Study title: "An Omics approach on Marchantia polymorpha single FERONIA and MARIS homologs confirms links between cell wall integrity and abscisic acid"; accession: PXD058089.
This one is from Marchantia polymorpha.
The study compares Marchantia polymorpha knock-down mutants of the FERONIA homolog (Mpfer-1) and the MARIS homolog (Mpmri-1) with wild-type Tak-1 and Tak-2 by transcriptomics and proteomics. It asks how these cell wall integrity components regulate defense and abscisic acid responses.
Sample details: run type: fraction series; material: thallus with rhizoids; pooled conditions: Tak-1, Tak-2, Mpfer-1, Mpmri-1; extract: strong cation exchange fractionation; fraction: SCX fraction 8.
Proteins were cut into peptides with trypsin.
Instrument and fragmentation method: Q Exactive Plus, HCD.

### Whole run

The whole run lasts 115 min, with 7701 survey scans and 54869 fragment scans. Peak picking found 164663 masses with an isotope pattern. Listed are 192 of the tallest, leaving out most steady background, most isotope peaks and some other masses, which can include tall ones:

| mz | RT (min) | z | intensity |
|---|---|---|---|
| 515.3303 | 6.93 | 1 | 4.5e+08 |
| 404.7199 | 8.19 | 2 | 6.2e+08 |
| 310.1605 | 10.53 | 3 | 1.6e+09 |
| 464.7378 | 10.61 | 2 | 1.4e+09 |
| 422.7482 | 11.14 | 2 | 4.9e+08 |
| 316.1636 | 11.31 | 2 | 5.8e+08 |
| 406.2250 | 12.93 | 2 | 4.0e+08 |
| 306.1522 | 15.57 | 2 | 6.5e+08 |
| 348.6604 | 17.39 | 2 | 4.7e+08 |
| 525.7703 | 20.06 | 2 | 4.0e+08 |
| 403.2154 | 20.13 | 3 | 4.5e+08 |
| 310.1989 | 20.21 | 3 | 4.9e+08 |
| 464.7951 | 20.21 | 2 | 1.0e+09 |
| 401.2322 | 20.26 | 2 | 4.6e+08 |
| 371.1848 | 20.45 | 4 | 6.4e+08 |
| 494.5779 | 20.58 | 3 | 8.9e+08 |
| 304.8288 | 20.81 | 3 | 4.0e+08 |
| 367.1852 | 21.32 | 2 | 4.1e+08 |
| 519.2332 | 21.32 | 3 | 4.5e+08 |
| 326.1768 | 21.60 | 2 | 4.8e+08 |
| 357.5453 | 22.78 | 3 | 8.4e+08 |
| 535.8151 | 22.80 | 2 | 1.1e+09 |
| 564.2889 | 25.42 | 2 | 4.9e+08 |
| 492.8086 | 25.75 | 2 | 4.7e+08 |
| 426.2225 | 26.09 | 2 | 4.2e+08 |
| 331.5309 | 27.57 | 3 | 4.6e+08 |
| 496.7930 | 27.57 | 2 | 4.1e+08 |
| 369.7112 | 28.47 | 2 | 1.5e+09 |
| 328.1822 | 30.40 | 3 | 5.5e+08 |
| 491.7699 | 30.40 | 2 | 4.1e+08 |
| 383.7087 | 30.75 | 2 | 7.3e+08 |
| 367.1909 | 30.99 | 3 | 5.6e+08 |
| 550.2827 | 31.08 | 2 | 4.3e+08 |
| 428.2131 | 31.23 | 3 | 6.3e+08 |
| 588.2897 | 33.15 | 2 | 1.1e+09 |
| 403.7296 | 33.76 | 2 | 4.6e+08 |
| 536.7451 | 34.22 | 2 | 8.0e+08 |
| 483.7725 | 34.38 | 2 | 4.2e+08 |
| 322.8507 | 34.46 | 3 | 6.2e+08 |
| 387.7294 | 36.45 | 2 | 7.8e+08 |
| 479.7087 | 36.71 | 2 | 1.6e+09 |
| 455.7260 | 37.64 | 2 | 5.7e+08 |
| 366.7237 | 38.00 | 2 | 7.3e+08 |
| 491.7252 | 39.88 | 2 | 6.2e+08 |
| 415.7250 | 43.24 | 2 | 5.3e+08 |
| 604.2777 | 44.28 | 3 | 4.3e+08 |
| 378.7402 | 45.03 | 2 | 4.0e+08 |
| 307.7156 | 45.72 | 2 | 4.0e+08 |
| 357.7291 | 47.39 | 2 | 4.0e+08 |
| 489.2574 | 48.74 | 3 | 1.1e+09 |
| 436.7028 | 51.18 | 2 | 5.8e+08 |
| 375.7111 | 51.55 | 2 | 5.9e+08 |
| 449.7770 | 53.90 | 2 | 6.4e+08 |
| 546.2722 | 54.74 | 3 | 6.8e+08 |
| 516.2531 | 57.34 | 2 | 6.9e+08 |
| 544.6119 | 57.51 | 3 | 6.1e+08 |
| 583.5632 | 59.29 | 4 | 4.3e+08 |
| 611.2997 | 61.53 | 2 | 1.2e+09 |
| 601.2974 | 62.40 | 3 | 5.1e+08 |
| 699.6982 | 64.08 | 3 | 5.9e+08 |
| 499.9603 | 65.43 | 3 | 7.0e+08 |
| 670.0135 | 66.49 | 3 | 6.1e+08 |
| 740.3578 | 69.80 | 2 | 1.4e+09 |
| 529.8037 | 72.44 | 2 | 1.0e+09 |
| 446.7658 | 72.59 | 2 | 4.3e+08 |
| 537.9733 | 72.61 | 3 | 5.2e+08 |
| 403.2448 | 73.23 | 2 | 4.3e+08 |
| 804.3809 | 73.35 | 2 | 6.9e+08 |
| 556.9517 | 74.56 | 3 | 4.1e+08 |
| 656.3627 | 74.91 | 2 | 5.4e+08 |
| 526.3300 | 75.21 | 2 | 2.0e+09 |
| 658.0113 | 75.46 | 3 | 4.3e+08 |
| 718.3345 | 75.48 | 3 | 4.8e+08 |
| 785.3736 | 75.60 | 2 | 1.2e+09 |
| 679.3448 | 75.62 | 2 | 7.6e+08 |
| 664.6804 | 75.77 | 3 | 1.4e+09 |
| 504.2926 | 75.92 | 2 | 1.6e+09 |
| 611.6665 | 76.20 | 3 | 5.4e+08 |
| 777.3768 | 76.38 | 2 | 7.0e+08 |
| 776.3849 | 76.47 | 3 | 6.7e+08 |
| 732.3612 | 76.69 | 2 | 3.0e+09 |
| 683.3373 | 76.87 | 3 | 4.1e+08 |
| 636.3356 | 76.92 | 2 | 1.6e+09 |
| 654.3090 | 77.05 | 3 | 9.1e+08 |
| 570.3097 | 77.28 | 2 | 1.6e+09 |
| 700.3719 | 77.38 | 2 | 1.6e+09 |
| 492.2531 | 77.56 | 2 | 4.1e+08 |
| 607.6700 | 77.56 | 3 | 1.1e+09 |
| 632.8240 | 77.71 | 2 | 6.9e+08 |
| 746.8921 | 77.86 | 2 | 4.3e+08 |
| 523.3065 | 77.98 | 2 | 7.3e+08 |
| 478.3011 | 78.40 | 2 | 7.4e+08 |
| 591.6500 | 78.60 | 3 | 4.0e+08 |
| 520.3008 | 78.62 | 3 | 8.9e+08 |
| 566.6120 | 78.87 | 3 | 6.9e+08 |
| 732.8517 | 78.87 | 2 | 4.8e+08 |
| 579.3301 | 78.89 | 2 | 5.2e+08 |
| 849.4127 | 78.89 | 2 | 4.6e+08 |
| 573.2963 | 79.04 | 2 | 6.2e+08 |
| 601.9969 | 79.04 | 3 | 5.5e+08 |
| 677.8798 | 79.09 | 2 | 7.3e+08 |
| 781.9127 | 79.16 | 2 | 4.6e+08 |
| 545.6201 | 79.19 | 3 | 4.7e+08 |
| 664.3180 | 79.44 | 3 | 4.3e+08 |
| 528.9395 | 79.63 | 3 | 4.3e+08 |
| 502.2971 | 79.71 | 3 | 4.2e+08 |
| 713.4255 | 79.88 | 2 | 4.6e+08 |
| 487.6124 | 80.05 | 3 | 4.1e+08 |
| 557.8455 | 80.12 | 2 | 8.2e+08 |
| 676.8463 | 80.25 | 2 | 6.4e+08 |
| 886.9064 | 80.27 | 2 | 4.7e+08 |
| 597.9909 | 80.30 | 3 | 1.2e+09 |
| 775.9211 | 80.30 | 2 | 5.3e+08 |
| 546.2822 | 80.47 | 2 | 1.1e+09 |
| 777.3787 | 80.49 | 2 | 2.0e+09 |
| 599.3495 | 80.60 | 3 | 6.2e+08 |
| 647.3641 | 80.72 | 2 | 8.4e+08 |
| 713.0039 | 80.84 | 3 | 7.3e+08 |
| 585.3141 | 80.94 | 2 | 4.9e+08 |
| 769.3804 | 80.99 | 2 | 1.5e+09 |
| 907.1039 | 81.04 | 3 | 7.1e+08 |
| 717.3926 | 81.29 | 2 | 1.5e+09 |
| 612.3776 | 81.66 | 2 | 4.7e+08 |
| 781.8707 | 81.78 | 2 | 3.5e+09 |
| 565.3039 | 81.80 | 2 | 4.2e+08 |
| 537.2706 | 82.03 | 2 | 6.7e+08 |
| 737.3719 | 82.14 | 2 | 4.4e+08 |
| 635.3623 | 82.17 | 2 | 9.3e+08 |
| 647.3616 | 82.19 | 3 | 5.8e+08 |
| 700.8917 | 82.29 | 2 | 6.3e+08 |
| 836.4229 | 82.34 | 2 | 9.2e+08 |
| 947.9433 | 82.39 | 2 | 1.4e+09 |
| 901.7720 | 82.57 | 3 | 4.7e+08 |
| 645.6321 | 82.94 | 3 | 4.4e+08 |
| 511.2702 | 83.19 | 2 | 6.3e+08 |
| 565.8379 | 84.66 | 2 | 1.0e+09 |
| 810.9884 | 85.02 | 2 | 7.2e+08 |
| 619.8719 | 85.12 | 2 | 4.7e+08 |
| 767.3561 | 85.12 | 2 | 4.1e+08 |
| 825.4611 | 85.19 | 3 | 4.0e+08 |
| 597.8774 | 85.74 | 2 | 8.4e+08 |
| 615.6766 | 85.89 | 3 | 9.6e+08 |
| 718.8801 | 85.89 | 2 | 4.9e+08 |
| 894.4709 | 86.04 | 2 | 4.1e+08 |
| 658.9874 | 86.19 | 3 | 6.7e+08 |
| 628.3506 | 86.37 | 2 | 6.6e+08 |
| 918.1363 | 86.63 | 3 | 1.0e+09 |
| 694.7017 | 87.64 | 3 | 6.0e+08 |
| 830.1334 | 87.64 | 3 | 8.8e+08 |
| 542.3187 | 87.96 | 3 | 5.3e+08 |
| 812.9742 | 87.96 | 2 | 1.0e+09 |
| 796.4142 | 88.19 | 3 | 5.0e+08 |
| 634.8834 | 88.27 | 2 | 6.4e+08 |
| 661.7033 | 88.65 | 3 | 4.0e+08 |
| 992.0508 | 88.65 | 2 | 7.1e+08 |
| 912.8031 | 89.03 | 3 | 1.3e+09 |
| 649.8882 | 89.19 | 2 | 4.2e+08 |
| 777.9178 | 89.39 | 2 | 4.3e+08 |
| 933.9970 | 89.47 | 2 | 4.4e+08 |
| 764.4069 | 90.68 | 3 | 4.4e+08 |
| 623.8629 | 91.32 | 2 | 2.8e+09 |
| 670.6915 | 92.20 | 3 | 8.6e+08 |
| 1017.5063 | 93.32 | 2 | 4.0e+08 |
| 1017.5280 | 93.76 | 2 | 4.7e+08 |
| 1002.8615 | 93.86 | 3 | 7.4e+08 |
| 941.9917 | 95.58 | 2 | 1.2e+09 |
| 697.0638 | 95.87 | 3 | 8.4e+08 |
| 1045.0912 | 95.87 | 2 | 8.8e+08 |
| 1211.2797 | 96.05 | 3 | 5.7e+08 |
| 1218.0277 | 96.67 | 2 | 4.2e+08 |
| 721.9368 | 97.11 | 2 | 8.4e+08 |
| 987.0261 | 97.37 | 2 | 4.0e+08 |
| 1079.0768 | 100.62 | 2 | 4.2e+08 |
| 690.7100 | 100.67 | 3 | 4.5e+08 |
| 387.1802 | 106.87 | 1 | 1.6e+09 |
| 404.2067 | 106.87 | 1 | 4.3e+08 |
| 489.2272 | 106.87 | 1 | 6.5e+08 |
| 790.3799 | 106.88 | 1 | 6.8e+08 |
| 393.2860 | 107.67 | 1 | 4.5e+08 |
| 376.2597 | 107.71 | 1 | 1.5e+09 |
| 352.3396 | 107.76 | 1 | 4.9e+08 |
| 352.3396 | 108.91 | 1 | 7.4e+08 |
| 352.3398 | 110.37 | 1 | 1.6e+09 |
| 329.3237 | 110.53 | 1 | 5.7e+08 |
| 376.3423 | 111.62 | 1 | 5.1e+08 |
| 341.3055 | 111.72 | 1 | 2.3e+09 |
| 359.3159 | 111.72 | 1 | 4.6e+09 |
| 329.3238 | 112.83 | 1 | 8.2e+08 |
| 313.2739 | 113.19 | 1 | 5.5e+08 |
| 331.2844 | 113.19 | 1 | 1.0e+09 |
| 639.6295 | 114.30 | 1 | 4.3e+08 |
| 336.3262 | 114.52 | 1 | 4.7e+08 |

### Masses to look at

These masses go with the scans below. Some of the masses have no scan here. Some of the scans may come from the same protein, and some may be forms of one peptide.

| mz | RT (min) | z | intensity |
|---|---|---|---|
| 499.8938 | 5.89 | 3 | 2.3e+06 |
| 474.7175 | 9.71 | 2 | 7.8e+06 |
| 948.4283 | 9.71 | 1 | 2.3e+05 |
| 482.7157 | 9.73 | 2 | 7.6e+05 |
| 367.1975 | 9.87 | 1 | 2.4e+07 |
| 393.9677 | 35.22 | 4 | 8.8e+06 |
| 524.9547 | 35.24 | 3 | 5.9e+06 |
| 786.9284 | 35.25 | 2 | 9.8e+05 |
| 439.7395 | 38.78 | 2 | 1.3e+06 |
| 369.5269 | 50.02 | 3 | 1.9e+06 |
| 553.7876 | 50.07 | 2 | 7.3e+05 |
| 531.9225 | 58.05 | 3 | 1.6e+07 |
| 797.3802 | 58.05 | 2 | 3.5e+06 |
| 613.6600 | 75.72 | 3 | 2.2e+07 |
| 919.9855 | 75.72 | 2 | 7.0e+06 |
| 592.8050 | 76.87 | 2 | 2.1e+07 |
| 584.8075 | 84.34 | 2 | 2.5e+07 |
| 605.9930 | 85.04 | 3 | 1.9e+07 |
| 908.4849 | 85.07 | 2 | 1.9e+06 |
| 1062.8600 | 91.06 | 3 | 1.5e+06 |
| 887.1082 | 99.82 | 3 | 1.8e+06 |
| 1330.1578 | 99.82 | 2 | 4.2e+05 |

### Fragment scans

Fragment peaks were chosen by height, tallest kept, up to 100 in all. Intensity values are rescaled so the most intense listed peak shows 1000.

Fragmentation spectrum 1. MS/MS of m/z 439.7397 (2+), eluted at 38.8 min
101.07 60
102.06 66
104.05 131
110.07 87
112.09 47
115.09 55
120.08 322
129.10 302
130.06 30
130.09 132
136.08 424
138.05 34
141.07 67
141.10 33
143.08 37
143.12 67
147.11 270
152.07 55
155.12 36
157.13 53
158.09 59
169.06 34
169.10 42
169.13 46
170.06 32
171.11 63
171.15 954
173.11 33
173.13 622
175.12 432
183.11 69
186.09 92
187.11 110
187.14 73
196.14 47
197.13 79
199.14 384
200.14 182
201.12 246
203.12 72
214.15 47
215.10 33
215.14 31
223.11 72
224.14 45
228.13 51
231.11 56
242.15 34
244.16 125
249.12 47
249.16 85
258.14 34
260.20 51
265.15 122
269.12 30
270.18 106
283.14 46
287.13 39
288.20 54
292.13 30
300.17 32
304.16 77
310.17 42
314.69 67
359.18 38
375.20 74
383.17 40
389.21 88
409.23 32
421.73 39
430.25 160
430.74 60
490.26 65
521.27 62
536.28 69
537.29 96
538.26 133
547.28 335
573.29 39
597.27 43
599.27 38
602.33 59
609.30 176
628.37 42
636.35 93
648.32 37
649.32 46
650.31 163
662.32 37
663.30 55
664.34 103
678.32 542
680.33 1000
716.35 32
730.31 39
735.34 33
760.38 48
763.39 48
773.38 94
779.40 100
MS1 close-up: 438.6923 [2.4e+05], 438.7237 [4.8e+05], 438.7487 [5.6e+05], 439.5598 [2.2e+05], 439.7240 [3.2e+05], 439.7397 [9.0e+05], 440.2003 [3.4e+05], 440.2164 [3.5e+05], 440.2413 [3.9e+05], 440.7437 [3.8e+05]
Peaks accounted for: y1 at 175.12; y2 at 288.20; y5 at 609.30; y6 at 680.33; y7 at 779.40; b2 at 199.14; b3 at 270.18; y1-NH3 at 158.09; y6-H2O at 662.32; y6-NH3 at 663.30; a2 at 171.15; imm(M) at 104.05; imm(R-NH3) at 112.09
Shortlist:
* VVAM[Oxidation]SSIR (tentative, 40%)
* other (tentative, 60%)

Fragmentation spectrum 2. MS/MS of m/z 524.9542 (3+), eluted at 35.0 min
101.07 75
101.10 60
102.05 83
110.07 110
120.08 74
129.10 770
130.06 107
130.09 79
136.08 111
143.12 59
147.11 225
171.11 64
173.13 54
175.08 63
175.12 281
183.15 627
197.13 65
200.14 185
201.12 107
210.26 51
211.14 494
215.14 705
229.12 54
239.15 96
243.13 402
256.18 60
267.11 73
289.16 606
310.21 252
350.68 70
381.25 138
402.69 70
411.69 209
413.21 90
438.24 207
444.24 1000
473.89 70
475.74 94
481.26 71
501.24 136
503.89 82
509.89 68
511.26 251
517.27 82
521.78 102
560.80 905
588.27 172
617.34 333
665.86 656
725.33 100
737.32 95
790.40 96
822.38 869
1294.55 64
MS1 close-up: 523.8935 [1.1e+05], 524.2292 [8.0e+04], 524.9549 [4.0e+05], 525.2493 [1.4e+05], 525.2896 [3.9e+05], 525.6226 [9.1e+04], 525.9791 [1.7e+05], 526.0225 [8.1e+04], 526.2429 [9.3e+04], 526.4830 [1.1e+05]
Peaks accounted for: y1 at 175.12; y2 at 289.16; y4 at 501.24; y5 at 588.27; y6 at 725.33; y7 at 822.38; y7 2+ at 411.69; y8 2+ at 475.74; y9 2+ at 511.26; y10 2+ at 560.80; y11 2+ at 617.34; y12 2+ at 665.86; y12 3+ at 444.24; b2 at 243.13; y7-H2O 2+ at 402.69; a2 at 215.14; int VA-CO at 143.12; int VA at 171.11; int PL-CO at 183.15; int AK at 200.14; int PL at 211.14; int PLV at 310.21; int PLVA at 381.25; imm(E) at 102.05; imm(H) at 110.07
Shortlist:
* LEPLVAKPHSPDNR (confident, 99%)

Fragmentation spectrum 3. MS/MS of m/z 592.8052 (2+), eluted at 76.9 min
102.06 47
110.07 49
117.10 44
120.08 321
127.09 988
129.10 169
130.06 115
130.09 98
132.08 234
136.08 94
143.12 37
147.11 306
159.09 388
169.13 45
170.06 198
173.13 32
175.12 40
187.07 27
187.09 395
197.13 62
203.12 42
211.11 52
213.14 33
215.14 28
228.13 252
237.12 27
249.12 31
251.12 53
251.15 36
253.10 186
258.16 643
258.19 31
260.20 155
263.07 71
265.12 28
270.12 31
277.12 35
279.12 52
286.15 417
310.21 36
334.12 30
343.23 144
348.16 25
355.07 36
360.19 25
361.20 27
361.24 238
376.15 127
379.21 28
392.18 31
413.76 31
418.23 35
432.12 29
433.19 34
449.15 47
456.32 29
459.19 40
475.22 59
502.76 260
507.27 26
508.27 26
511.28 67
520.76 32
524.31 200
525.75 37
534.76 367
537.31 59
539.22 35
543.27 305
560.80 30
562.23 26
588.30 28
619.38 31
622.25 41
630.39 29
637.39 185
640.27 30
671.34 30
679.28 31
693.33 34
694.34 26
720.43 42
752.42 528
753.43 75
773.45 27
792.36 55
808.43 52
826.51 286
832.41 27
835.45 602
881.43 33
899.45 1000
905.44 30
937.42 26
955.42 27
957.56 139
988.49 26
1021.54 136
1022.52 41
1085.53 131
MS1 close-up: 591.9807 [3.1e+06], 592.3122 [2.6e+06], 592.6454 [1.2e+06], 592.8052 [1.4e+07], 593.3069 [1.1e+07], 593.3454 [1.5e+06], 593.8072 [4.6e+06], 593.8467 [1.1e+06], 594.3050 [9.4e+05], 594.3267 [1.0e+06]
Peaks accounted for: y1 at 147.11; y2 at 260.20; y3 at 361.24; y4 at 524.31; y5 at 637.39; y6 at 752.42; y7 at 899.45; y8 at 1085.53; y8 2+ at 543.27; b2 at 286.15; b3 at 433.19; y1-H2O at 129.10; y1-NH3 at 130.09; y3-H2O at 343.23; y5-H2O at 619.38; y7-CH4SO at 835.45; y7-H2O at 881.43; y8-CH4SO at 1021.54; y8-NH3 2+ at 534.76; a2 at 258.16; precursor-CH4SO 2+ at 560.80; int TL-H2O at 197.13; int TL at 215.14; int YT-CO at 237.12; int M[Oxidation]D at 263.07; int YT at 265.12; int WM[Oxidation] at 334.12; int M[Oxidation]DL at 376.15; int DLY at 392.18; int WM[Oxidation]D at 449.15; int M[Oxidation]DLY at 539.22; int WM[Oxidation]DL at 562.23; imm(Y) at 136.08; imm(W) at 159.09
Shortlist:
* VWM[Oxidation]DLYTLK (confident, 99%)
Likely also present: HLQQEGFDVTYLPVK, charge 3, m/z 591.98; its peaks: b2 at 251.15; b3 at 379.21; y4 at 456.32; b4 at 507.27; b6 at 693.33; y6 at 720.43; b8 at 955.42

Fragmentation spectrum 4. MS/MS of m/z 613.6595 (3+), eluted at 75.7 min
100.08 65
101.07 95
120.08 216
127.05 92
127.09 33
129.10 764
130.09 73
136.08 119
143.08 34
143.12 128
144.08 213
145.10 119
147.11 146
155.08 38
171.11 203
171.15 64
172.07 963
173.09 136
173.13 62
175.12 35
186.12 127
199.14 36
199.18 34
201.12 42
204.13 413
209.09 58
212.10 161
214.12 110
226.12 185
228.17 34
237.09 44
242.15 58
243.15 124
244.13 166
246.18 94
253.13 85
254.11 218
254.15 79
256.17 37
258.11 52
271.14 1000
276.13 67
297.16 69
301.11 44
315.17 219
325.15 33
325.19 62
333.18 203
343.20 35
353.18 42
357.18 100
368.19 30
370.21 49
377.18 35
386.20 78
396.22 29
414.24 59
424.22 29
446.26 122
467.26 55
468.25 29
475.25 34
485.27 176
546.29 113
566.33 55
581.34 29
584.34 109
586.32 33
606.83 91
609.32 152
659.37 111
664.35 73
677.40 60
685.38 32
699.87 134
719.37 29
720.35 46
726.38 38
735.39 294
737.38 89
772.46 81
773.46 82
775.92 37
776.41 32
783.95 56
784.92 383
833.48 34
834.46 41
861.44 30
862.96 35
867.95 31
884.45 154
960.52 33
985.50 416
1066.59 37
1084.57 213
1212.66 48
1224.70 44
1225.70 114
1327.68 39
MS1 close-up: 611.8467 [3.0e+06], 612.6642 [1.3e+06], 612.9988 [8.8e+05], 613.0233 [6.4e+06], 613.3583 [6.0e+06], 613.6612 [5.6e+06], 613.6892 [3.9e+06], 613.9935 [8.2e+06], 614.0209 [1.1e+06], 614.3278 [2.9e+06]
Peaks accounted for: y1 at 147.11; y2 at 204.13; y3 at 333.18; y4 at 446.26; y5 at 609.32; y6 at 737.38; y7 at 884.45; y8 at 985.50; y9 at 1084.57; y10 at 1212.66; y10 2+ at 606.83; y11 at 1327.68; y11 2+ at 664.35; y12 2+ at 699.87; y13 2+ at 735.39; y14 2+ at 784.92; y15 2+ at 834.46; y16 2+ at 862.96; b2 at 172.07; b3 at 271.14; b4 at 370.21; y1-H2O at 129.10; y1-NH3 at 130.09; y2-H2O at 186.12; y3-H2O at 315.17; y6-H2O at 719.37; y6-NH3 at 720.35; y13-H2O 2+ at 726.38; y14-H2O 2+ at 775.92; y14-NH3 2+ at 776.41; b3-H2O at 253.13; b3-NH3 at 254.11; b4-NH3 at 353.18; b5-NH3 at 424.22; a2 at 144.08; a3 at 243.15; int AA at 143.08; int VA-CO at 143.12; int VA at 171.11; int VV-CO at 171.15; int VT-CO at 173.13; int VV at 199.14; int VT at 201.12; int KV at 228.17; int VAA at 242.15; int DK at 244.13; int GVV at 256.17; int AAD at 258.11; int FQ at 276.13; int DKV at 343.20; int VAAD at 357.18; int TFQ at 377.18; imm(Q) at 101.07; imm(F) at 120.08; imm(Y) at 136.08
Shortlist:
* NGVVAADKVTFQYLEGK (confident, 99%)
Likely also present: ATVNVKPNLQIIANDVK, charge 3, m/z 613.02; its peaks: b2 at 173.09; y2 at 246.18; b4 at 386.20; y4 at 475.25; b5 at 485.27; y5 at 546.29; y6 at 659.37; y7 at 772.46; y11 at 1224.70

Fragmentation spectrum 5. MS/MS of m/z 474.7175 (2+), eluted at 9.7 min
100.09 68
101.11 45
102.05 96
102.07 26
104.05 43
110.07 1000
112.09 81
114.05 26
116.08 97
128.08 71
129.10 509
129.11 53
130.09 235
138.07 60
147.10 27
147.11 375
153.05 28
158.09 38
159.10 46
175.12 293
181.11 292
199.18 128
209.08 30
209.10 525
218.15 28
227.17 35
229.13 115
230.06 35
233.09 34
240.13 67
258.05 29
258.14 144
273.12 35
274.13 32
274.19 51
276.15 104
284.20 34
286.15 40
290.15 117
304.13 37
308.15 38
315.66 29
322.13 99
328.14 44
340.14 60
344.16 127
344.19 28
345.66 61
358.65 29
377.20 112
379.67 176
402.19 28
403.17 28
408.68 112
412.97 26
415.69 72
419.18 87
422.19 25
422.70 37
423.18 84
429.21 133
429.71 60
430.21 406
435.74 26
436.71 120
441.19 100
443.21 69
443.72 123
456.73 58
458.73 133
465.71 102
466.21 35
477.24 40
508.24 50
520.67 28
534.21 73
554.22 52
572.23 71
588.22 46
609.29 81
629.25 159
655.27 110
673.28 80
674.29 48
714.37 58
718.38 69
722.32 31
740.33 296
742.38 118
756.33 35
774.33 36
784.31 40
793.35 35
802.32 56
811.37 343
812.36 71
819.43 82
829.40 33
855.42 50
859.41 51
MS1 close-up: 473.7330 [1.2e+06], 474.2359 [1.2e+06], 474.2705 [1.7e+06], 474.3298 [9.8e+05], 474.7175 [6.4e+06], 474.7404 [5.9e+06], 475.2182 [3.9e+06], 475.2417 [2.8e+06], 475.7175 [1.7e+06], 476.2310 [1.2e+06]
Peaks accounted for: y1 at 147.11; y2 at 276.15; y3 at 377.20; y4 at 508.24; y5 at 609.29; y6 at 740.33; y7 at 811.37; b2 at 209.10; b3 at 340.14; b4 at 441.19; b5 at 572.23; b6 at 673.28; b7 at 802.32; y1-H2O at 129.10; y1-NH3 at 130.09; y2-H2O at 258.14; y6-H2O at 722.32; y7-H2O at 793.35; b3-H2O at 322.13; b4-H2O at 423.18; b5-H2O at 554.22; b6-H2O at 655.27; b6-H2O 2+ at 328.14; b7-H2O at 784.31; a2 at 181.11; a7 at 774.33; precursor-H2O 2+ at 465.71; precursor-NH3 2+ at 466.21; int MT at 233.09; int AMT at 304.13; imm(K) at 101.11; imm(E) at 102.05; imm(M) at 104.05; imm(H) at 110.07
Shortlist:
* HAMTMTEK (confident, 99%)

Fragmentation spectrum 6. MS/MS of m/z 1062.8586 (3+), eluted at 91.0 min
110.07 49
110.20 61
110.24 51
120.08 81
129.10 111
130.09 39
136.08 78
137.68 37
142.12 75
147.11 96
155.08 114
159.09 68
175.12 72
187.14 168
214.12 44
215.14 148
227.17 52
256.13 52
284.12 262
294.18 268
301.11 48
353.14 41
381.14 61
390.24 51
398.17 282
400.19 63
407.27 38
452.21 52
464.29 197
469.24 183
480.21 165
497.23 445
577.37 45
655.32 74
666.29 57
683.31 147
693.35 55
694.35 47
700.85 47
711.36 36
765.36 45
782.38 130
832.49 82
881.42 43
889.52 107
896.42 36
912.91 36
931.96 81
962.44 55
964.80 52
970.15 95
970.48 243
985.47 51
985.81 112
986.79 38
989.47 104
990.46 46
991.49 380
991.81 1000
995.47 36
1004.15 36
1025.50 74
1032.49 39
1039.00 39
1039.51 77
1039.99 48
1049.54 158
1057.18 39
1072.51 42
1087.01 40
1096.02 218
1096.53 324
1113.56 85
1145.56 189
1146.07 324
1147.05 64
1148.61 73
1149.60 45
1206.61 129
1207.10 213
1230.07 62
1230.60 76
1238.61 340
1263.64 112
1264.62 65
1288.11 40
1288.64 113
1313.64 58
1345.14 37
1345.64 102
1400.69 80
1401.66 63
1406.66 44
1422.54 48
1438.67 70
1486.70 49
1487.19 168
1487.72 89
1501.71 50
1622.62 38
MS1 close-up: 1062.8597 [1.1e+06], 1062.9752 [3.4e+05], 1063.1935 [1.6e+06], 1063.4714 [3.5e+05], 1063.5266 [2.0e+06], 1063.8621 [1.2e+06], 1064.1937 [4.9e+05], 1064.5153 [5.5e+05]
Peaks accounted for: y1 at 147.11; y2 at 294.18; y3 at 407.27; y4 at 464.29; y5 at 577.37; y8 at 832.49; y9 at 889.52; y10 at 1049.54; y11 at 1148.61; y12 at 1263.64; y13 at 1400.69; y13 2+ at 700.85; y16 2+ at 881.42; y17 2+ at 931.96; y18 2+ at 989.47; y19 2+ at 1039.00; y20 2+ at 1096.02; y21 2+ at 1145.56; y22 2+ at 1238.61; y24 2+ at 1345.14; y27 2+ at 1486.70; b2 at 215.14; b7 at 711.36; y1-H2O at 129.10; y1-NH3 at 130.09; y3-NH3 at 390.24; y20-H2O 2+ at 1087.01; y21-CH4SO 2+ at 1113.56; y22-NH3 2+ at 1230.07; b7-H2O at 693.35; b7-NH3 at 694.35; b27-NH3 2+ at 1438.67; a2 at 187.14; precursor-NH3 3+ at 1057.18; int TPG at 256.13; int PGE at 284.12; int GEN at 301.11; int PGEN at 398.17; int PGENV at 497.23; imm(H) at 110.07; imm(F) at 120.08; imm(W) at 159.09; y20 2+ M+1 at 1096.53; y21 2+ M+1 at 1146.07; y24 2+ M+1 at 1345.64; y27 2+ M+1 at 1487.19
Shortlist:
* LTPGENVWVNVDTLM[Oxidation]THDVC[Carbamidomethyl]GPGTIGIFK (confident, 99%)

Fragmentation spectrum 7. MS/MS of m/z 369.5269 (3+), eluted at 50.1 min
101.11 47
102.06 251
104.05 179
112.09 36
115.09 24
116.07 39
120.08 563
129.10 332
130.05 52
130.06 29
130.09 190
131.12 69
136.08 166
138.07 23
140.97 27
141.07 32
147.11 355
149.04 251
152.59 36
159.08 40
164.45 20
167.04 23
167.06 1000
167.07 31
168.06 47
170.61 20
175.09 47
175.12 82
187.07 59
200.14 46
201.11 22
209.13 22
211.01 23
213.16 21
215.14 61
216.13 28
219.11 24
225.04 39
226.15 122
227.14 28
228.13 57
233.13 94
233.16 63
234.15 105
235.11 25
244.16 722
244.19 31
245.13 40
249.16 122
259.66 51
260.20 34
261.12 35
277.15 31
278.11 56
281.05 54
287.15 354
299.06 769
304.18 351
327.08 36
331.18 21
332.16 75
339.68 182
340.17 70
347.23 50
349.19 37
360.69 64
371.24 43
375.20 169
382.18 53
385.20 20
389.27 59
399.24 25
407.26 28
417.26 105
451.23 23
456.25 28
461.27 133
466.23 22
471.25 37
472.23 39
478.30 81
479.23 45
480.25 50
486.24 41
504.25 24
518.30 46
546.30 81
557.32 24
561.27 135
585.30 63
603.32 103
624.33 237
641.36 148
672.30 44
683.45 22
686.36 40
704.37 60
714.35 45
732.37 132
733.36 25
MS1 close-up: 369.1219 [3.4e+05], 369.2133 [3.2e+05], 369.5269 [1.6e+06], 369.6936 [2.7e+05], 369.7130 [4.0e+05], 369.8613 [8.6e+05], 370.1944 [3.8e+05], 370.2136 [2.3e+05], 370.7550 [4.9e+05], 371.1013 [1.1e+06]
Peaks accounted for: y1 at 147.11; y2 at 244.16; y3 at 375.20; y4 at 504.25; y5 at 561.27; y8 2+ at 480.25; b2 at 304.18; b2 2+ at 152.59; b3 at 417.26; b4 at 546.30; b5 at 603.32; b6 at 732.37; y1-H2O at 129.10; y1-NH3 at 130.09; y2-H2O at 226.15; y2-NH3 at 227.14; y4-H2O at 486.24; y6-H2O at 672.30; y8-H2O 2+ at 471.25; b2-NH3 at 287.15; b6-H2O at 714.35; a3 at 389.27; a4 at 518.30; a6 at 704.37; int RLEG at 456.25; imm(K) at 101.11; imm(E) at 102.06; imm(M) at 104.05; imm(R-NH3) at 112.09; imm(F) at 120.08
Shortlist:
* FRLEGEMPK (confident, 99%)

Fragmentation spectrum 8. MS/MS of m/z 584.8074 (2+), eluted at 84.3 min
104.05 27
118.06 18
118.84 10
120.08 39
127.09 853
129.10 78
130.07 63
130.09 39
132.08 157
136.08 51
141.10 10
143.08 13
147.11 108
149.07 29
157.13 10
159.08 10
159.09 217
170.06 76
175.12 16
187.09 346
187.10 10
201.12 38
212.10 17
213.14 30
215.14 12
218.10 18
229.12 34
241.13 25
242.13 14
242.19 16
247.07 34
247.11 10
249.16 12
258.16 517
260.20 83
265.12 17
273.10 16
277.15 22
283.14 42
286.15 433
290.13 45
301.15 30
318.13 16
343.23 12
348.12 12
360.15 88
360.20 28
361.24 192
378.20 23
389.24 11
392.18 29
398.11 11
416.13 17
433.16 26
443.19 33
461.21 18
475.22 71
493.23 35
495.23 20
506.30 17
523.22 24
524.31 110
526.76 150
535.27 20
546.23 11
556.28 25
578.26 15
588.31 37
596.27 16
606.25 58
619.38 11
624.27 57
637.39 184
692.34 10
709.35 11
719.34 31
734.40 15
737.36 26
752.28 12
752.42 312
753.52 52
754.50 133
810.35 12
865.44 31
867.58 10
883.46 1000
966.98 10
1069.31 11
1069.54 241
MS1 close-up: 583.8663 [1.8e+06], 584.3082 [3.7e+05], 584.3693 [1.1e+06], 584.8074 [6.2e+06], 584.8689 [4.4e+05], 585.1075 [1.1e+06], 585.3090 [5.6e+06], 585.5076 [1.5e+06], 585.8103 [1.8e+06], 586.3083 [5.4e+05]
Against scan 3, this peptide measures about 16.00 Da lighter. Recurring here: that scan's b2, y1, y2, y3, y4, y5 and y6. Moved by the same mass, divided by the ion's charge: that scan's y7 to 883.46, y8 to 1069.54, y8 2+ to 535.27.
Peaks accounted for: y1 at 147.11; y2 at 260.20; y3 at 361.24; y4 at 524.31; y5 at 637.39; y6 at 752.42; y7 at 883.46; y8 at 1069.54; y8 2+ at 535.27; b2 at 286.15; y1-H2O at 129.10; y1-NH3 at 130.09; y2-H2O at 242.19; y3-H2O at 343.23; y4-H2O at 506.30; y5-H2O at 619.38; y6-H2O at 734.40; y7-H2O at 865.44; y8-NH3 2+ at 526.76; a2 at 258.16; int DL-CO at 201.12; int TL at 215.14; int DL at 229.12; int MD at 247.07; int YT-H2O at 247.11; int LY-CO at 249.16; int YT at 265.12; int LY at 277.15; int WM-CO at 290.13; int WM at 318.13; int MDL at 360.15; int LYT at 378.20; int DLY at 392.18; int WMD at 433.16; int DLYT at 493.23; int MDLY at 523.22; int WMDL at 546.23; imm(M) at 104.05; imm(Y) at 136.08; imm(W) at 159.09
Shortlist:
* VWMDLYTLK (confident, 99%)

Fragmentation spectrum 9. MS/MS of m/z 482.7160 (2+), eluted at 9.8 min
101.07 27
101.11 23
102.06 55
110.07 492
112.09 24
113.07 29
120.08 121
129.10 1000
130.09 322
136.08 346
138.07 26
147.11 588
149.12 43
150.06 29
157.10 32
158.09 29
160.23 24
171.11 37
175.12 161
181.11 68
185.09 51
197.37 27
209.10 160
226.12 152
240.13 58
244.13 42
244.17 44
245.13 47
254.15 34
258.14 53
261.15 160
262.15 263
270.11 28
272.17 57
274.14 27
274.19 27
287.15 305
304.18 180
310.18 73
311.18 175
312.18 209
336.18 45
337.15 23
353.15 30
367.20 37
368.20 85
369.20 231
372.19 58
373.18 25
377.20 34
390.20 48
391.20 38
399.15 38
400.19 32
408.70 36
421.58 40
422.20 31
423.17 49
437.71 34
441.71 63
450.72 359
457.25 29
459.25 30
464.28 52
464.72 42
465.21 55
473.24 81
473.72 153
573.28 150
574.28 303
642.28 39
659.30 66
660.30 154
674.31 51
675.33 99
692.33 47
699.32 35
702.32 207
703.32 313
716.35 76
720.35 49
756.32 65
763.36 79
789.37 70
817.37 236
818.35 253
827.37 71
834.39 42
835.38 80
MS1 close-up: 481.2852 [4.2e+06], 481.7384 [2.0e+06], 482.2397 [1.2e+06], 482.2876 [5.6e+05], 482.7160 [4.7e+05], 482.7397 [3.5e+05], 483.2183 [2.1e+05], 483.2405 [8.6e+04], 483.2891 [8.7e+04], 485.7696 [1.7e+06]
Against scan 5, the neutral mass is about 16.00 Da heavier. Shared peaks include scan 5's b2, y1 and y3. Shifted by that mass: scan 5's y7 to 827.37.
Peaks accounted for: y1 at 147.11; y3 at 377.20; y7 at 827.37; b2 at 209.10; y1-H2O at 129.10; y1-NH3 at 130.09; y2-H2O at 258.14; y6-CH4SO at 692.33; a2 at 181.11; precursor-CH4SO 2+ at 450.72; imm(K) at 101.11; imm(E) at 102.06; imm(H) at 110.07
Shortlist:
* HAM[Oxidation]TMTEK (tentative, 55%)
* HAMTM[Oxidation]TEK (tentative, 40%)

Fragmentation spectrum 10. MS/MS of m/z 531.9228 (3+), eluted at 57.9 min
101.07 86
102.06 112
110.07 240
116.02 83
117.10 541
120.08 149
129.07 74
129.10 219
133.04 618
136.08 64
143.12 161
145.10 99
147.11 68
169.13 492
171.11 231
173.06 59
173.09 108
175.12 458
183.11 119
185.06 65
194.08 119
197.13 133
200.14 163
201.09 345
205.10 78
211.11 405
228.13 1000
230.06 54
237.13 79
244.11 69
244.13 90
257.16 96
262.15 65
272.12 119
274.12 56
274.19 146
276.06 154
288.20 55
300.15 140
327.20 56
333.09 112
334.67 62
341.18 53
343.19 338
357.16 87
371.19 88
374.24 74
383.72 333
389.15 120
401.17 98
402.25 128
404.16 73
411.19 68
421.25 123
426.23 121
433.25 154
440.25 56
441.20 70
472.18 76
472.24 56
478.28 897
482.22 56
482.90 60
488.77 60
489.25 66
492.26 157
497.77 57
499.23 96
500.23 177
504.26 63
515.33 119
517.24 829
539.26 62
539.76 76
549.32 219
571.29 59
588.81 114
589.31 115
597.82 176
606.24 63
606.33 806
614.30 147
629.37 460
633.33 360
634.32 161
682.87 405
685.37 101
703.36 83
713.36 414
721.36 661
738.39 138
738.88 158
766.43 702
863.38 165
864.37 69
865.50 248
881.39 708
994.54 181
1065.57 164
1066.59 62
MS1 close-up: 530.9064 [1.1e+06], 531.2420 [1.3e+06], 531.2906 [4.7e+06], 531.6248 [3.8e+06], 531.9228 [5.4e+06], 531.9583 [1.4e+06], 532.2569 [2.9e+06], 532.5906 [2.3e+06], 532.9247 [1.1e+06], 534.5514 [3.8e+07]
Peaks accounted for: y1 at 175.12; y2 at 274.19; y3 at 421.25; y4 at 478.28; y5 at 549.32; y6 at 606.33; y7 at 721.36; y8 at 881.39; y8 2+ at 441.20; y10 2+ at 539.26; b2 at 244.13; b4 at 517.24; b5 at 614.30; b6 at 713.36; y2-NH3 at 257.16; y6-NH3 at 589.31; y7-H2O at 703.36; y8-H2O at 863.38; y8-NH3 at 864.37; y9-NH3 2+ at 482.22; b4-H2O at 499.23; a6 at 685.37; int C[Carbamidomethyl]DG at 333.09; int C[Carbamidomethyl]PV at 357.16; int DLC[Carbamidomethyl] at 389.15; imm(F) at 120.08; imm(C(cam)) at 133.04; y10 2+ M+1 at 539.76
Shortlist:
* KDLC[Carbamidomethyl]PVC[Carbamidomethyl]DGAGFVR (confident, 99%)

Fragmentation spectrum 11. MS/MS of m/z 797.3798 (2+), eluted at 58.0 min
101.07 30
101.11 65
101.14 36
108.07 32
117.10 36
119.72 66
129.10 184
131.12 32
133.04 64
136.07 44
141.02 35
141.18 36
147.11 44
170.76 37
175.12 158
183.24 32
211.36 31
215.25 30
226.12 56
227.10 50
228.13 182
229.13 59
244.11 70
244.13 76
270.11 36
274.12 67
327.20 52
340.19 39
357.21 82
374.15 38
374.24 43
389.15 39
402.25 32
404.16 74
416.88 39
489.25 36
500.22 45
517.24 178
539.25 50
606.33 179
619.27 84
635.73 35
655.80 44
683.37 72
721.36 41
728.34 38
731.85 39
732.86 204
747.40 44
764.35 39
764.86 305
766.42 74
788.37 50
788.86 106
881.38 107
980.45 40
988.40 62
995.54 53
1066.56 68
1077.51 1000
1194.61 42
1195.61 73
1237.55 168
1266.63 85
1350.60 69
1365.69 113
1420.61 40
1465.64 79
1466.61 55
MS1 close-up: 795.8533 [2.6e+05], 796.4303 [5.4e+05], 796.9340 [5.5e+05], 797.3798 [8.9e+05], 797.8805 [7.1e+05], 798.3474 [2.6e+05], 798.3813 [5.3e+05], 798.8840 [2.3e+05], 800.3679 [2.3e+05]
The same neutral mass as scan 10, at another charge and at about the same time. The peaks in common include that scan's b2, b4, y1, y6, y7, y8 and y10 2+.
Peaks accounted for: y1 at 175.12; y6 at 606.33; y7 at 721.36; y8 at 881.38; y9 at 980.45; y10 at 1077.51; y10 2+ at 539.25; y11 at 1237.55; y11 2+ at 619.27; y13 at 1465.64; b2 at 244.13; b3 at 357.21; b4 at 517.24; b2-H2O at 226.12; b2-NH3 at 227.10; b3-NH3 at 340.19; b4-NH3 at 500.22; a1 at 101.11; a4 at 489.25; precursor-H2O 2+ at 788.37; precursor-NH3 2+ at 788.86; int LC[Carbamidomethyl] at 274.12; int DLC[Carbamidomethyl] at 389.15; imm(C(cam)) at 133.04
Shortlist:
* KDLC[Carbamidomethyl]PVC[Carbamidomethyl]DGAGFVR (confident, 99%)

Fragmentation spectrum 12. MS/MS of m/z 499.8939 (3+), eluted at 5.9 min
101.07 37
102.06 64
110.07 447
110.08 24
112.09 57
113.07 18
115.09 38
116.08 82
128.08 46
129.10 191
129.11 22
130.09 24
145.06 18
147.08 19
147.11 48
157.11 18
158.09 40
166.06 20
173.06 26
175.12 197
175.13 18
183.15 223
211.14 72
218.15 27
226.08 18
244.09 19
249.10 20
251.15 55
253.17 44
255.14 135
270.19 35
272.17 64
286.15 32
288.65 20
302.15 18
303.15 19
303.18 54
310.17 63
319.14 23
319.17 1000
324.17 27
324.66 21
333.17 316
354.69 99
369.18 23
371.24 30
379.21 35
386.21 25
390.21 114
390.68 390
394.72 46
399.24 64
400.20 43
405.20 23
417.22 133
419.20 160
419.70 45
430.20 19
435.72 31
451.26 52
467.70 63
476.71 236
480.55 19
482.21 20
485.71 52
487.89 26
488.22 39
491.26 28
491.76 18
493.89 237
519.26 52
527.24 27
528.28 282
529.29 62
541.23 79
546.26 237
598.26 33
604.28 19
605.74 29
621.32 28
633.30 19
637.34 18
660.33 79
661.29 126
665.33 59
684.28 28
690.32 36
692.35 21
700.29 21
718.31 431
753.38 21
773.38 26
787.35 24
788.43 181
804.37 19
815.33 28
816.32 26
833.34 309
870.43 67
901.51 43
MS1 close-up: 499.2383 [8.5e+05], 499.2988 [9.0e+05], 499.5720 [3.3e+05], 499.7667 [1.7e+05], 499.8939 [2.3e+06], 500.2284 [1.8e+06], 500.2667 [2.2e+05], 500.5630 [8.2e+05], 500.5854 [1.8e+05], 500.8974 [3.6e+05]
Peaks accounted for: y1 at 175.12; y2 at 303.18; y3 at 417.22; y4 at 546.26; y5 at 661.29; y6 at 718.31; y7 at 833.34; y8 2+ at 485.71; b2 at 270.19; b3 at 399.24; b4 at 528.28; b5 at 665.33; b5 2+ at 333.17; b6 2+ at 390.68; b7 2+ at 419.20; b8 2+ at 476.71; b9 2+ at 541.23; b10 2+ at 598.26; y1-H2O at 157.11; y1-NH3 at 158.09; y2-NH3 at 286.15; y3-NH3 at 400.20; y6-H2O at 700.29; y7-H2O at 815.33; y7-NH3 at 816.32; y10-H2O 2+ at 605.74; y11-NH3 2+ at 684.28; b2-NH3 at 253.17; b5-H2O 2+ at 324.17; b8-H2O 2+ at 467.70; a3 at 371.24; a5 at 637.34; precursor-H2O 3+ at 493.89; int DG-CO at 145.06; int DG at 173.06; int EN-H2O at 226.08; int EN at 244.09; imm(Q) at 101.07; imm(E) at 102.06; imm(H) at 110.07; imm(R-NH3) at 112.09; imm(R) at 129.11
Shortlist:
* LREEHDGDENQR (confident, 99%)

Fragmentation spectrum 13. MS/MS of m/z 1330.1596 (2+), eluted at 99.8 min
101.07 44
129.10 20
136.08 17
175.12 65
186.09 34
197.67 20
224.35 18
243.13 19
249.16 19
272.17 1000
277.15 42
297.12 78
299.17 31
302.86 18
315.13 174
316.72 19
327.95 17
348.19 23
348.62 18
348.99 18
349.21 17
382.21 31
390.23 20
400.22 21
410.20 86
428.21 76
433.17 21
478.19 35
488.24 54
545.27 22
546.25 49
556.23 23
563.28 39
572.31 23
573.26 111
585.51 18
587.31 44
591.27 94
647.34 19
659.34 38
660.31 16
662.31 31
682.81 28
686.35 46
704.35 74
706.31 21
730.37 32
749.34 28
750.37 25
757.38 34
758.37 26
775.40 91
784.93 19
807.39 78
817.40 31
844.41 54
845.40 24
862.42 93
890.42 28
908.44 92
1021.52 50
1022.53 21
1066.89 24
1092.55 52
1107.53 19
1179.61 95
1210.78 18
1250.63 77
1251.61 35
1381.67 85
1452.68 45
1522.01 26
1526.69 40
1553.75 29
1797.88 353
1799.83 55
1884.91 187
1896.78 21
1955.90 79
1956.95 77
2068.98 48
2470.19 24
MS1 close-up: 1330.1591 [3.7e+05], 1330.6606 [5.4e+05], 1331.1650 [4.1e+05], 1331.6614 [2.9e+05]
Peaks accounted for: y1 at 175.12; y2 at 272.17; y4 at 488.24; y5 at 587.31; y6 at 750.37; y7 at 807.39; y8 at 908.44; y9 at 1021.52; y10 at 1092.55; y11 at 1179.61; y12 at 1250.63; y13 at 1381.67; y15 at 1553.75; y17 at 1797.88; y18 at 1884.91; b3 at 315.13; b4 at 428.21; b5 at 591.27; b6 at 704.35; b7 at 775.40; b8 at 862.42; y8-H2O at 890.42; y13-NH3 2+ at 682.81; y21-H2O 2+ at 1107.53; b3-H2O at 297.12; b4-H2O at 410.20; b5-H2O at 573.26; b6-H2O at 686.35; b7-H2O at 757.38; b7-NH3 at 758.37; b8-H2O at 844.41; b8-NH3 at 845.40; a4 at 400.22; a5 at 563.28; int GQ at 186.09; int IY-CO at 249.16; int IY at 277.15; int GQI at 299.17; int YLA at 348.19; imm(Q) at 101.07; imm(Y) at 136.08
Shortlist:
* EGQIYLASPFTAMASALTGYVTDPR (confident, 99%)

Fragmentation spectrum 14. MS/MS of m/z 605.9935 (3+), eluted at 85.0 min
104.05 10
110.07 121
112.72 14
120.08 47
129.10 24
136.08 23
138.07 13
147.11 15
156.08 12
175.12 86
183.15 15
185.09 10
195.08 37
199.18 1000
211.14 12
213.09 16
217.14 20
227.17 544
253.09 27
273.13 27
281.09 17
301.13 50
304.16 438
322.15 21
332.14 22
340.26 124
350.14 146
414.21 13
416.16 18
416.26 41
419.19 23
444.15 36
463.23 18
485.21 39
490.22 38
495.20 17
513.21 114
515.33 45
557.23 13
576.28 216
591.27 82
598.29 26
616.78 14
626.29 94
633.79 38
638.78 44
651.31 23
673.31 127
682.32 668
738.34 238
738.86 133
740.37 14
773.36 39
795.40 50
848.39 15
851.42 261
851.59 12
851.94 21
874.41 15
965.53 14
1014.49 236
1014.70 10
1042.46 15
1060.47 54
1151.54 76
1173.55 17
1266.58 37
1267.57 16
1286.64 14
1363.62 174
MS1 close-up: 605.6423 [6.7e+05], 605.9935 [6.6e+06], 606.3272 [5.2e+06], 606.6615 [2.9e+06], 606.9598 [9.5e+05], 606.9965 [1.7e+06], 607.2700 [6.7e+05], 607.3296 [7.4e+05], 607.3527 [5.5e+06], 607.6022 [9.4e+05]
Peaks accounted for: y1 at 175.12; y2 at 304.16; y3 at 419.19; y4 at 490.22; y5 at 591.27; y6 at 738.34; y7 at 851.42; y8 at 1014.49; y9 at 1151.54; y9 2+ at 576.28; y10 2+ at 633.79; y11 at 1363.62; y11 2+ at 682.32; y12 2+ at 738.86; y13 2+ at 795.40; y14 2+ at 851.94; b2 at 227.17; b3 at 340.26; y11-H2O 2+ at 673.31; a2 at 199.18; int IP-CO at 183.15; int PD-CO at 185.09; int IP at 211.14; int PD at 213.09; int DH at 253.09; int HY-CO at 273.13; int HY at 301.13; int PDH at 350.14; int HYI at 414.21; int DHY at 416.16; int IPDH at 463.23; int PDHY at 513.21; int PDHYI at 626.29; int PDHYIF at 773.36; imm(H) at 110.07; imm(F) at 120.08; imm(Y) at 136.08
Shortlist:
* IILIPDHYIFTADER (confident, 99%)

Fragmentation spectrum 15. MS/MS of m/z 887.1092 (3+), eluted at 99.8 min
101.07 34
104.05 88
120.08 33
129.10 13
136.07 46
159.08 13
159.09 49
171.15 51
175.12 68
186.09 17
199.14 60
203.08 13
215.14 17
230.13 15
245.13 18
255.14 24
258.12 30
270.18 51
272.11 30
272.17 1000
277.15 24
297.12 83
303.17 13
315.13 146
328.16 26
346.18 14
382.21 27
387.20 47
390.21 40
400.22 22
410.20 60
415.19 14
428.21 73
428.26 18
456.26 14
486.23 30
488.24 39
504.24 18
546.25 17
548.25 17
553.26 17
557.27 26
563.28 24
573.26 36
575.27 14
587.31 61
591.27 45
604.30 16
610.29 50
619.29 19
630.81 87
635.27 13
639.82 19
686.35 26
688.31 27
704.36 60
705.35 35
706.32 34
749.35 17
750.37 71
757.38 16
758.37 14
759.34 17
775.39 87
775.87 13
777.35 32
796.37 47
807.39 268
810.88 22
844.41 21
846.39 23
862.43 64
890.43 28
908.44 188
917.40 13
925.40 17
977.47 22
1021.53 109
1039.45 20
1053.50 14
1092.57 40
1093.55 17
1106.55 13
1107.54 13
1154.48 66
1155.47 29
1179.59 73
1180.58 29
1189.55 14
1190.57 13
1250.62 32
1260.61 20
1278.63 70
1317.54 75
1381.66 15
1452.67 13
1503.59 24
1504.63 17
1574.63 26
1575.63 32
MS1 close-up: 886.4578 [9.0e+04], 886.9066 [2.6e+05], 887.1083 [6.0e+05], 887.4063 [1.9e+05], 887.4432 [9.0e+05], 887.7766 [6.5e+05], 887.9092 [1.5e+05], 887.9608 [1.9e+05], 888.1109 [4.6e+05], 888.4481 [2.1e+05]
Same neutral mass as scan 13, at another charge and at about the same time. The peaks in common include that scan's y6, y7, y8, y9, y10, y11, y12 and y13.
Peaks accounted for: y1 at 175.12; y2 at 272.17; y3 at 387.20; y4 at 488.24; y5 at 587.31; y6 at 750.37; y7 at 807.39; y8 at 908.44; y9 at 1021.53; y10 at 1092.57; y11 at 1179.59; y12 at 1250.62; y13 at 1381.66; b3 at 315.13; b4 at 428.21; b5 at 591.27; b6 at 704.36; b7 at 775.39; b8 at 862.43; b10 at 1106.55; b12 at 1278.63; y2-NH3 at 255.14; y8-H2O at 890.43; y21-H2O 2+ at 1107.54; b3-H2O at 297.12; b4-H2O at 410.20; b5-H2O at 573.26; b6-H2O at 686.35; b7-H2O at 757.38; b7-NH3 at 758.37; b8-H2O at 844.41; b11-NH3 at 1190.57; b12-H2O at 1260.61; a2 at 159.08; a4 at 400.22; a5 at 563.28; int GQ at 186.09; int AM at 203.08; int LT at 215.14; int PF at 245.13; int IY at 277.15; int PFT-H2O at 328.16; int PFT at 346.18; int PFTAM at 548.25; int PFTAMA at 619.29; imm(Q) at 101.07; imm(M) at 104.05; imm(F) at 120.08; imm(Y) at 136.07
Shortlist:
* EGQIYLASPFTAMASALTGYVTDPR (confident, 99%)
Likely also present: VVAWYDNEWGYSQR, charge 2, m/z 886.91; its peaks: b2 at 199.14; b3 at 270.18; y2 at 303.17; y3 at 390.21; b4 at 456.26; y4 at 553.26; y5 at 610.29; y6 at 796.37; y8 at 1039.45; y9 at 1154.48; y10 at 1317.54

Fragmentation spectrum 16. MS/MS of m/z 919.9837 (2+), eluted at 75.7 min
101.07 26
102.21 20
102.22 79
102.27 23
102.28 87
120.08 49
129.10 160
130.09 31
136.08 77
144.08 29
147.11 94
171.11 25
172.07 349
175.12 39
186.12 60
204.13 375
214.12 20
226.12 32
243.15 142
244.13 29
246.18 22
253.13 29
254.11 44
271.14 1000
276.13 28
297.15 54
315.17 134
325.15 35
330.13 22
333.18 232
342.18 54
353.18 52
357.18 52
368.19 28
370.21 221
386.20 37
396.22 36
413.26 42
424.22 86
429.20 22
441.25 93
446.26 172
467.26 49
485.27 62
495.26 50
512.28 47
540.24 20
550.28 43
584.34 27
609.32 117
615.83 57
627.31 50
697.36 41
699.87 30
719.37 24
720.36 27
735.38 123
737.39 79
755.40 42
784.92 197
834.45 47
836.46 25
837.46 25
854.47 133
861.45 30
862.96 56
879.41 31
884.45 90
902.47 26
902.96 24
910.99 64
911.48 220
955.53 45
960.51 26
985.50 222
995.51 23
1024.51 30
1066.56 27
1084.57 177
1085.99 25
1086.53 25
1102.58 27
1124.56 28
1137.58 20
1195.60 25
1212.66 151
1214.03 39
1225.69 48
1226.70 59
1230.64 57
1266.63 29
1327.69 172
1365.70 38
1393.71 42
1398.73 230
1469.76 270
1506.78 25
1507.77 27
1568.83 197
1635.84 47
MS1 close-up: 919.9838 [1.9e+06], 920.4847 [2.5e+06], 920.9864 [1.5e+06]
The same neutral mass as scan 4, in a different charge state and at about the same time. The peaks in common include scan 4's y9, y10, y11, y12 2+, y13 2+, y14 2+, y15 2+ and y16 2+.
Peaks accounted for: y1 at 147.11; y2 at 204.13; y3 at 333.18; y4 at 446.26; y5 at 609.32; y6 at 737.39; y7 at 884.45; y8 at 985.50; y9 at 1084.57; y10 at 1212.66; y11 at 1327.69; y12 at 1398.73; y12 2+ at 699.87; y13 at 1469.76; y13 2+ at 735.38; y14 at 1568.83; y14 2+ at 784.92; y15 2+ at 834.45; y16 2+ at 862.96; b2 at 172.07; b3 at 271.14; b4 at 370.21; b5 at 441.25; b6 at 512.28; b7 at 627.31; b8 at 755.40; b9 at 854.47; b11 at 1102.58; b12 at 1230.64; b12 2+ at 615.83; b13 at 1393.71; b13 2+ at 697.36; b14 at 1506.78; b15 at 1635.84; y1-H2O at 129.10; y1-NH3 at 130.09; y2-H2O at 186.12; y3-H2O at 315.17; y6-H2O at 719.37; y6-NH3 at 720.36; y9-H2O at 1066.56; b3-H2O at 253.13; b3-NH3 at 254.11; b4-NH3 at 353.18; b5-NH3 at 424.22; b6-NH3 at 495.26; b9-H2O at 836.46; a2 at 144.08; a3 at 243.15; precursor-H2O 2+ at 910.99; precursor-NH3 2+ at 911.48; int VA at 171.11; int DK at 244.13; int FQ at 276.13; int VAAD at 357.18; int AADK at 386.20; int TFQY at 540.24; imm(Q) at 101.07; imm(F) at 120.08; imm(Y) at 136.08; b9-H2O M+1 at 837.46
Shortlist:
* NGVVAADKVTFQYLEGK (confident, 99%)

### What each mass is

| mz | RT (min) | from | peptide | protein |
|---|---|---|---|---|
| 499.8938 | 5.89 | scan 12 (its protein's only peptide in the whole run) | LREEHDGDENQR | non-specific serine/threonine protein kinase (A0A176VI23) (rests on one peptide) |
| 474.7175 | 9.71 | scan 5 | HAMTMTEK | Aconitase/3-isopropylmalate dehydratase large subunit alpha/beta/alpha domain-containing protein (A0A176VF13) |
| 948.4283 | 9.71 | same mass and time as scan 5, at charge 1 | HAMTMTEK | Aconitase/3-isopropylmalate dehydratase large subunit alpha/beta/alpha domain-containing protein (A0A176VF13) |
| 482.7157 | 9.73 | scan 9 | HAM[Oxidation]TMTEK (site uncertain) | Aconitase/3-isopropylmalate dehydratase large subunit alpha/beta/alpha domain-containing protein (A0A176VF13) |
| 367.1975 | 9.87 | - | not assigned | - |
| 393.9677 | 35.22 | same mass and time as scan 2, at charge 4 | LEPLVAKPHSPDNR | Aconitase/3-isopropylmalate dehydratase large subunit alpha/beta/alpha domain-containing protein (A0A176VF13) |
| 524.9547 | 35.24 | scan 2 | LEPLVAKPHSPDNR | Aconitase/3-isopropylmalate dehydratase large subunit alpha/beta/alpha domain-containing protein (A0A176VF13) |
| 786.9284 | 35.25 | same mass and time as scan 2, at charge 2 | LEPLVAKPHSPDNR | Aconitase/3-isopropylmalate dehydratase large subunit alpha/beta/alpha domain-containing protein (A0A176VF13) |
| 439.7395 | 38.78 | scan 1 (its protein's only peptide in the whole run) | VVAM[Oxidation]SSIR (only a guess) | thiamine diphosphokinase (A0AAF6AKW3), if the peptide is right (rests on one peptide) |
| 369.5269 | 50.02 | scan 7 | FRLEGEMPK | Aconitase/3-isopropylmalate dehydratase large subunit alpha/beta/alpha domain-containing protein (A0A176VF13) |
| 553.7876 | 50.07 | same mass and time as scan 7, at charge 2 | FRLEGEMPK | Aconitase/3-isopropylmalate dehydratase large subunit alpha/beta/alpha domain-containing protein (A0A176VF13) |
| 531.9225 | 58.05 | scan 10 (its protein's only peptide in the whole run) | KDLC[Carbamidomethyl]PVC[Carbamidomethyl]DGAGFVR | Uncharacterized protein (A0A176WEB0) (rests on one peptide) |
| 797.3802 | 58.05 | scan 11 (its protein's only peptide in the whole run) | KDLC[Carbamidomethyl]PVC[Carbamidomethyl]DGAGFVR | Uncharacterized protein (A0A176WEB0) (rests on one peptide) |
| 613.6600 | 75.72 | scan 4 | NGVVAADKVTFQYLEGK | Aconitase/3-isopropylmalate dehydratase large subunit alpha/beta/alpha domain-containing protein (A0A176VF13) |
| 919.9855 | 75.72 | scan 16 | NGVVAADKVTFQYLEGK | Aconitase/3-isopropylmalate dehydratase large subunit alpha/beta/alpha domain-containing protein (A0A176VF13) |
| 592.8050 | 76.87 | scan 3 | VWM[Oxidation]DLYTLK | Aconitase/3-isopropylmalate dehydratase large subunit alpha/beta/alpha domain-containing protein (A0A176VF13) |
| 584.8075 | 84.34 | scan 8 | VWMDLYTLK | Aconitase/3-isopropylmalate dehydratase large subunit alpha/beta/alpha domain-containing protein (A0A176VF13) |
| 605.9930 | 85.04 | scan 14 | IILIPDHYIFTADER | Aconitase/3-isopropylmalate dehydratase large subunit alpha/beta/alpha domain-containing protein (A0A176VF13) |
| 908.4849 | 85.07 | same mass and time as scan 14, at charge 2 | IILIPDHYIFTADER | Aconitase/3-isopropylmalate dehydratase large subunit alpha/beta/alpha domain-containing protein (A0A176VF13) |
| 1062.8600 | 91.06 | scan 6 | LTPGENVWVNVDTLM[Oxidation]THDVC[Carbamidomethyl]GPGTIGIFK | Aconitase/3-isopropylmalate dehydratase large subunit alpha/beta/alpha domain-containing protein (A0A176VF13) |
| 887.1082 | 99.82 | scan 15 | EGQIYLASPFTAMASALTGYVTDPR | Aconitase/3-isopropylmalate dehydratase large subunit alpha/beta/alpha domain-containing protein (A0A176VF13) |
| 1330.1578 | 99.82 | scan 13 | EGQIYLASPFTAMASALTGYVTDPR | Aconitase/3-isopropylmalate dehydratase large subunit alpha/beta/alpha domain-containing protein (A0A176VF13) |

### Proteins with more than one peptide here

- Scans 2, 3, 4, 5, 6, 7, 8, 9, 13, 14, 15 and 16: 8 peptides of Aconitase/3-isopropylmalate dehydratase large subunit alpha/beta/alpha domain-containing protein (AXG93_1783s1150, A0A176VF13). These scans cover residues 70-77, 88-116, 131-145, 244-252, 306-322, 349-362, 416-424 and 485-509 of its 512 residues.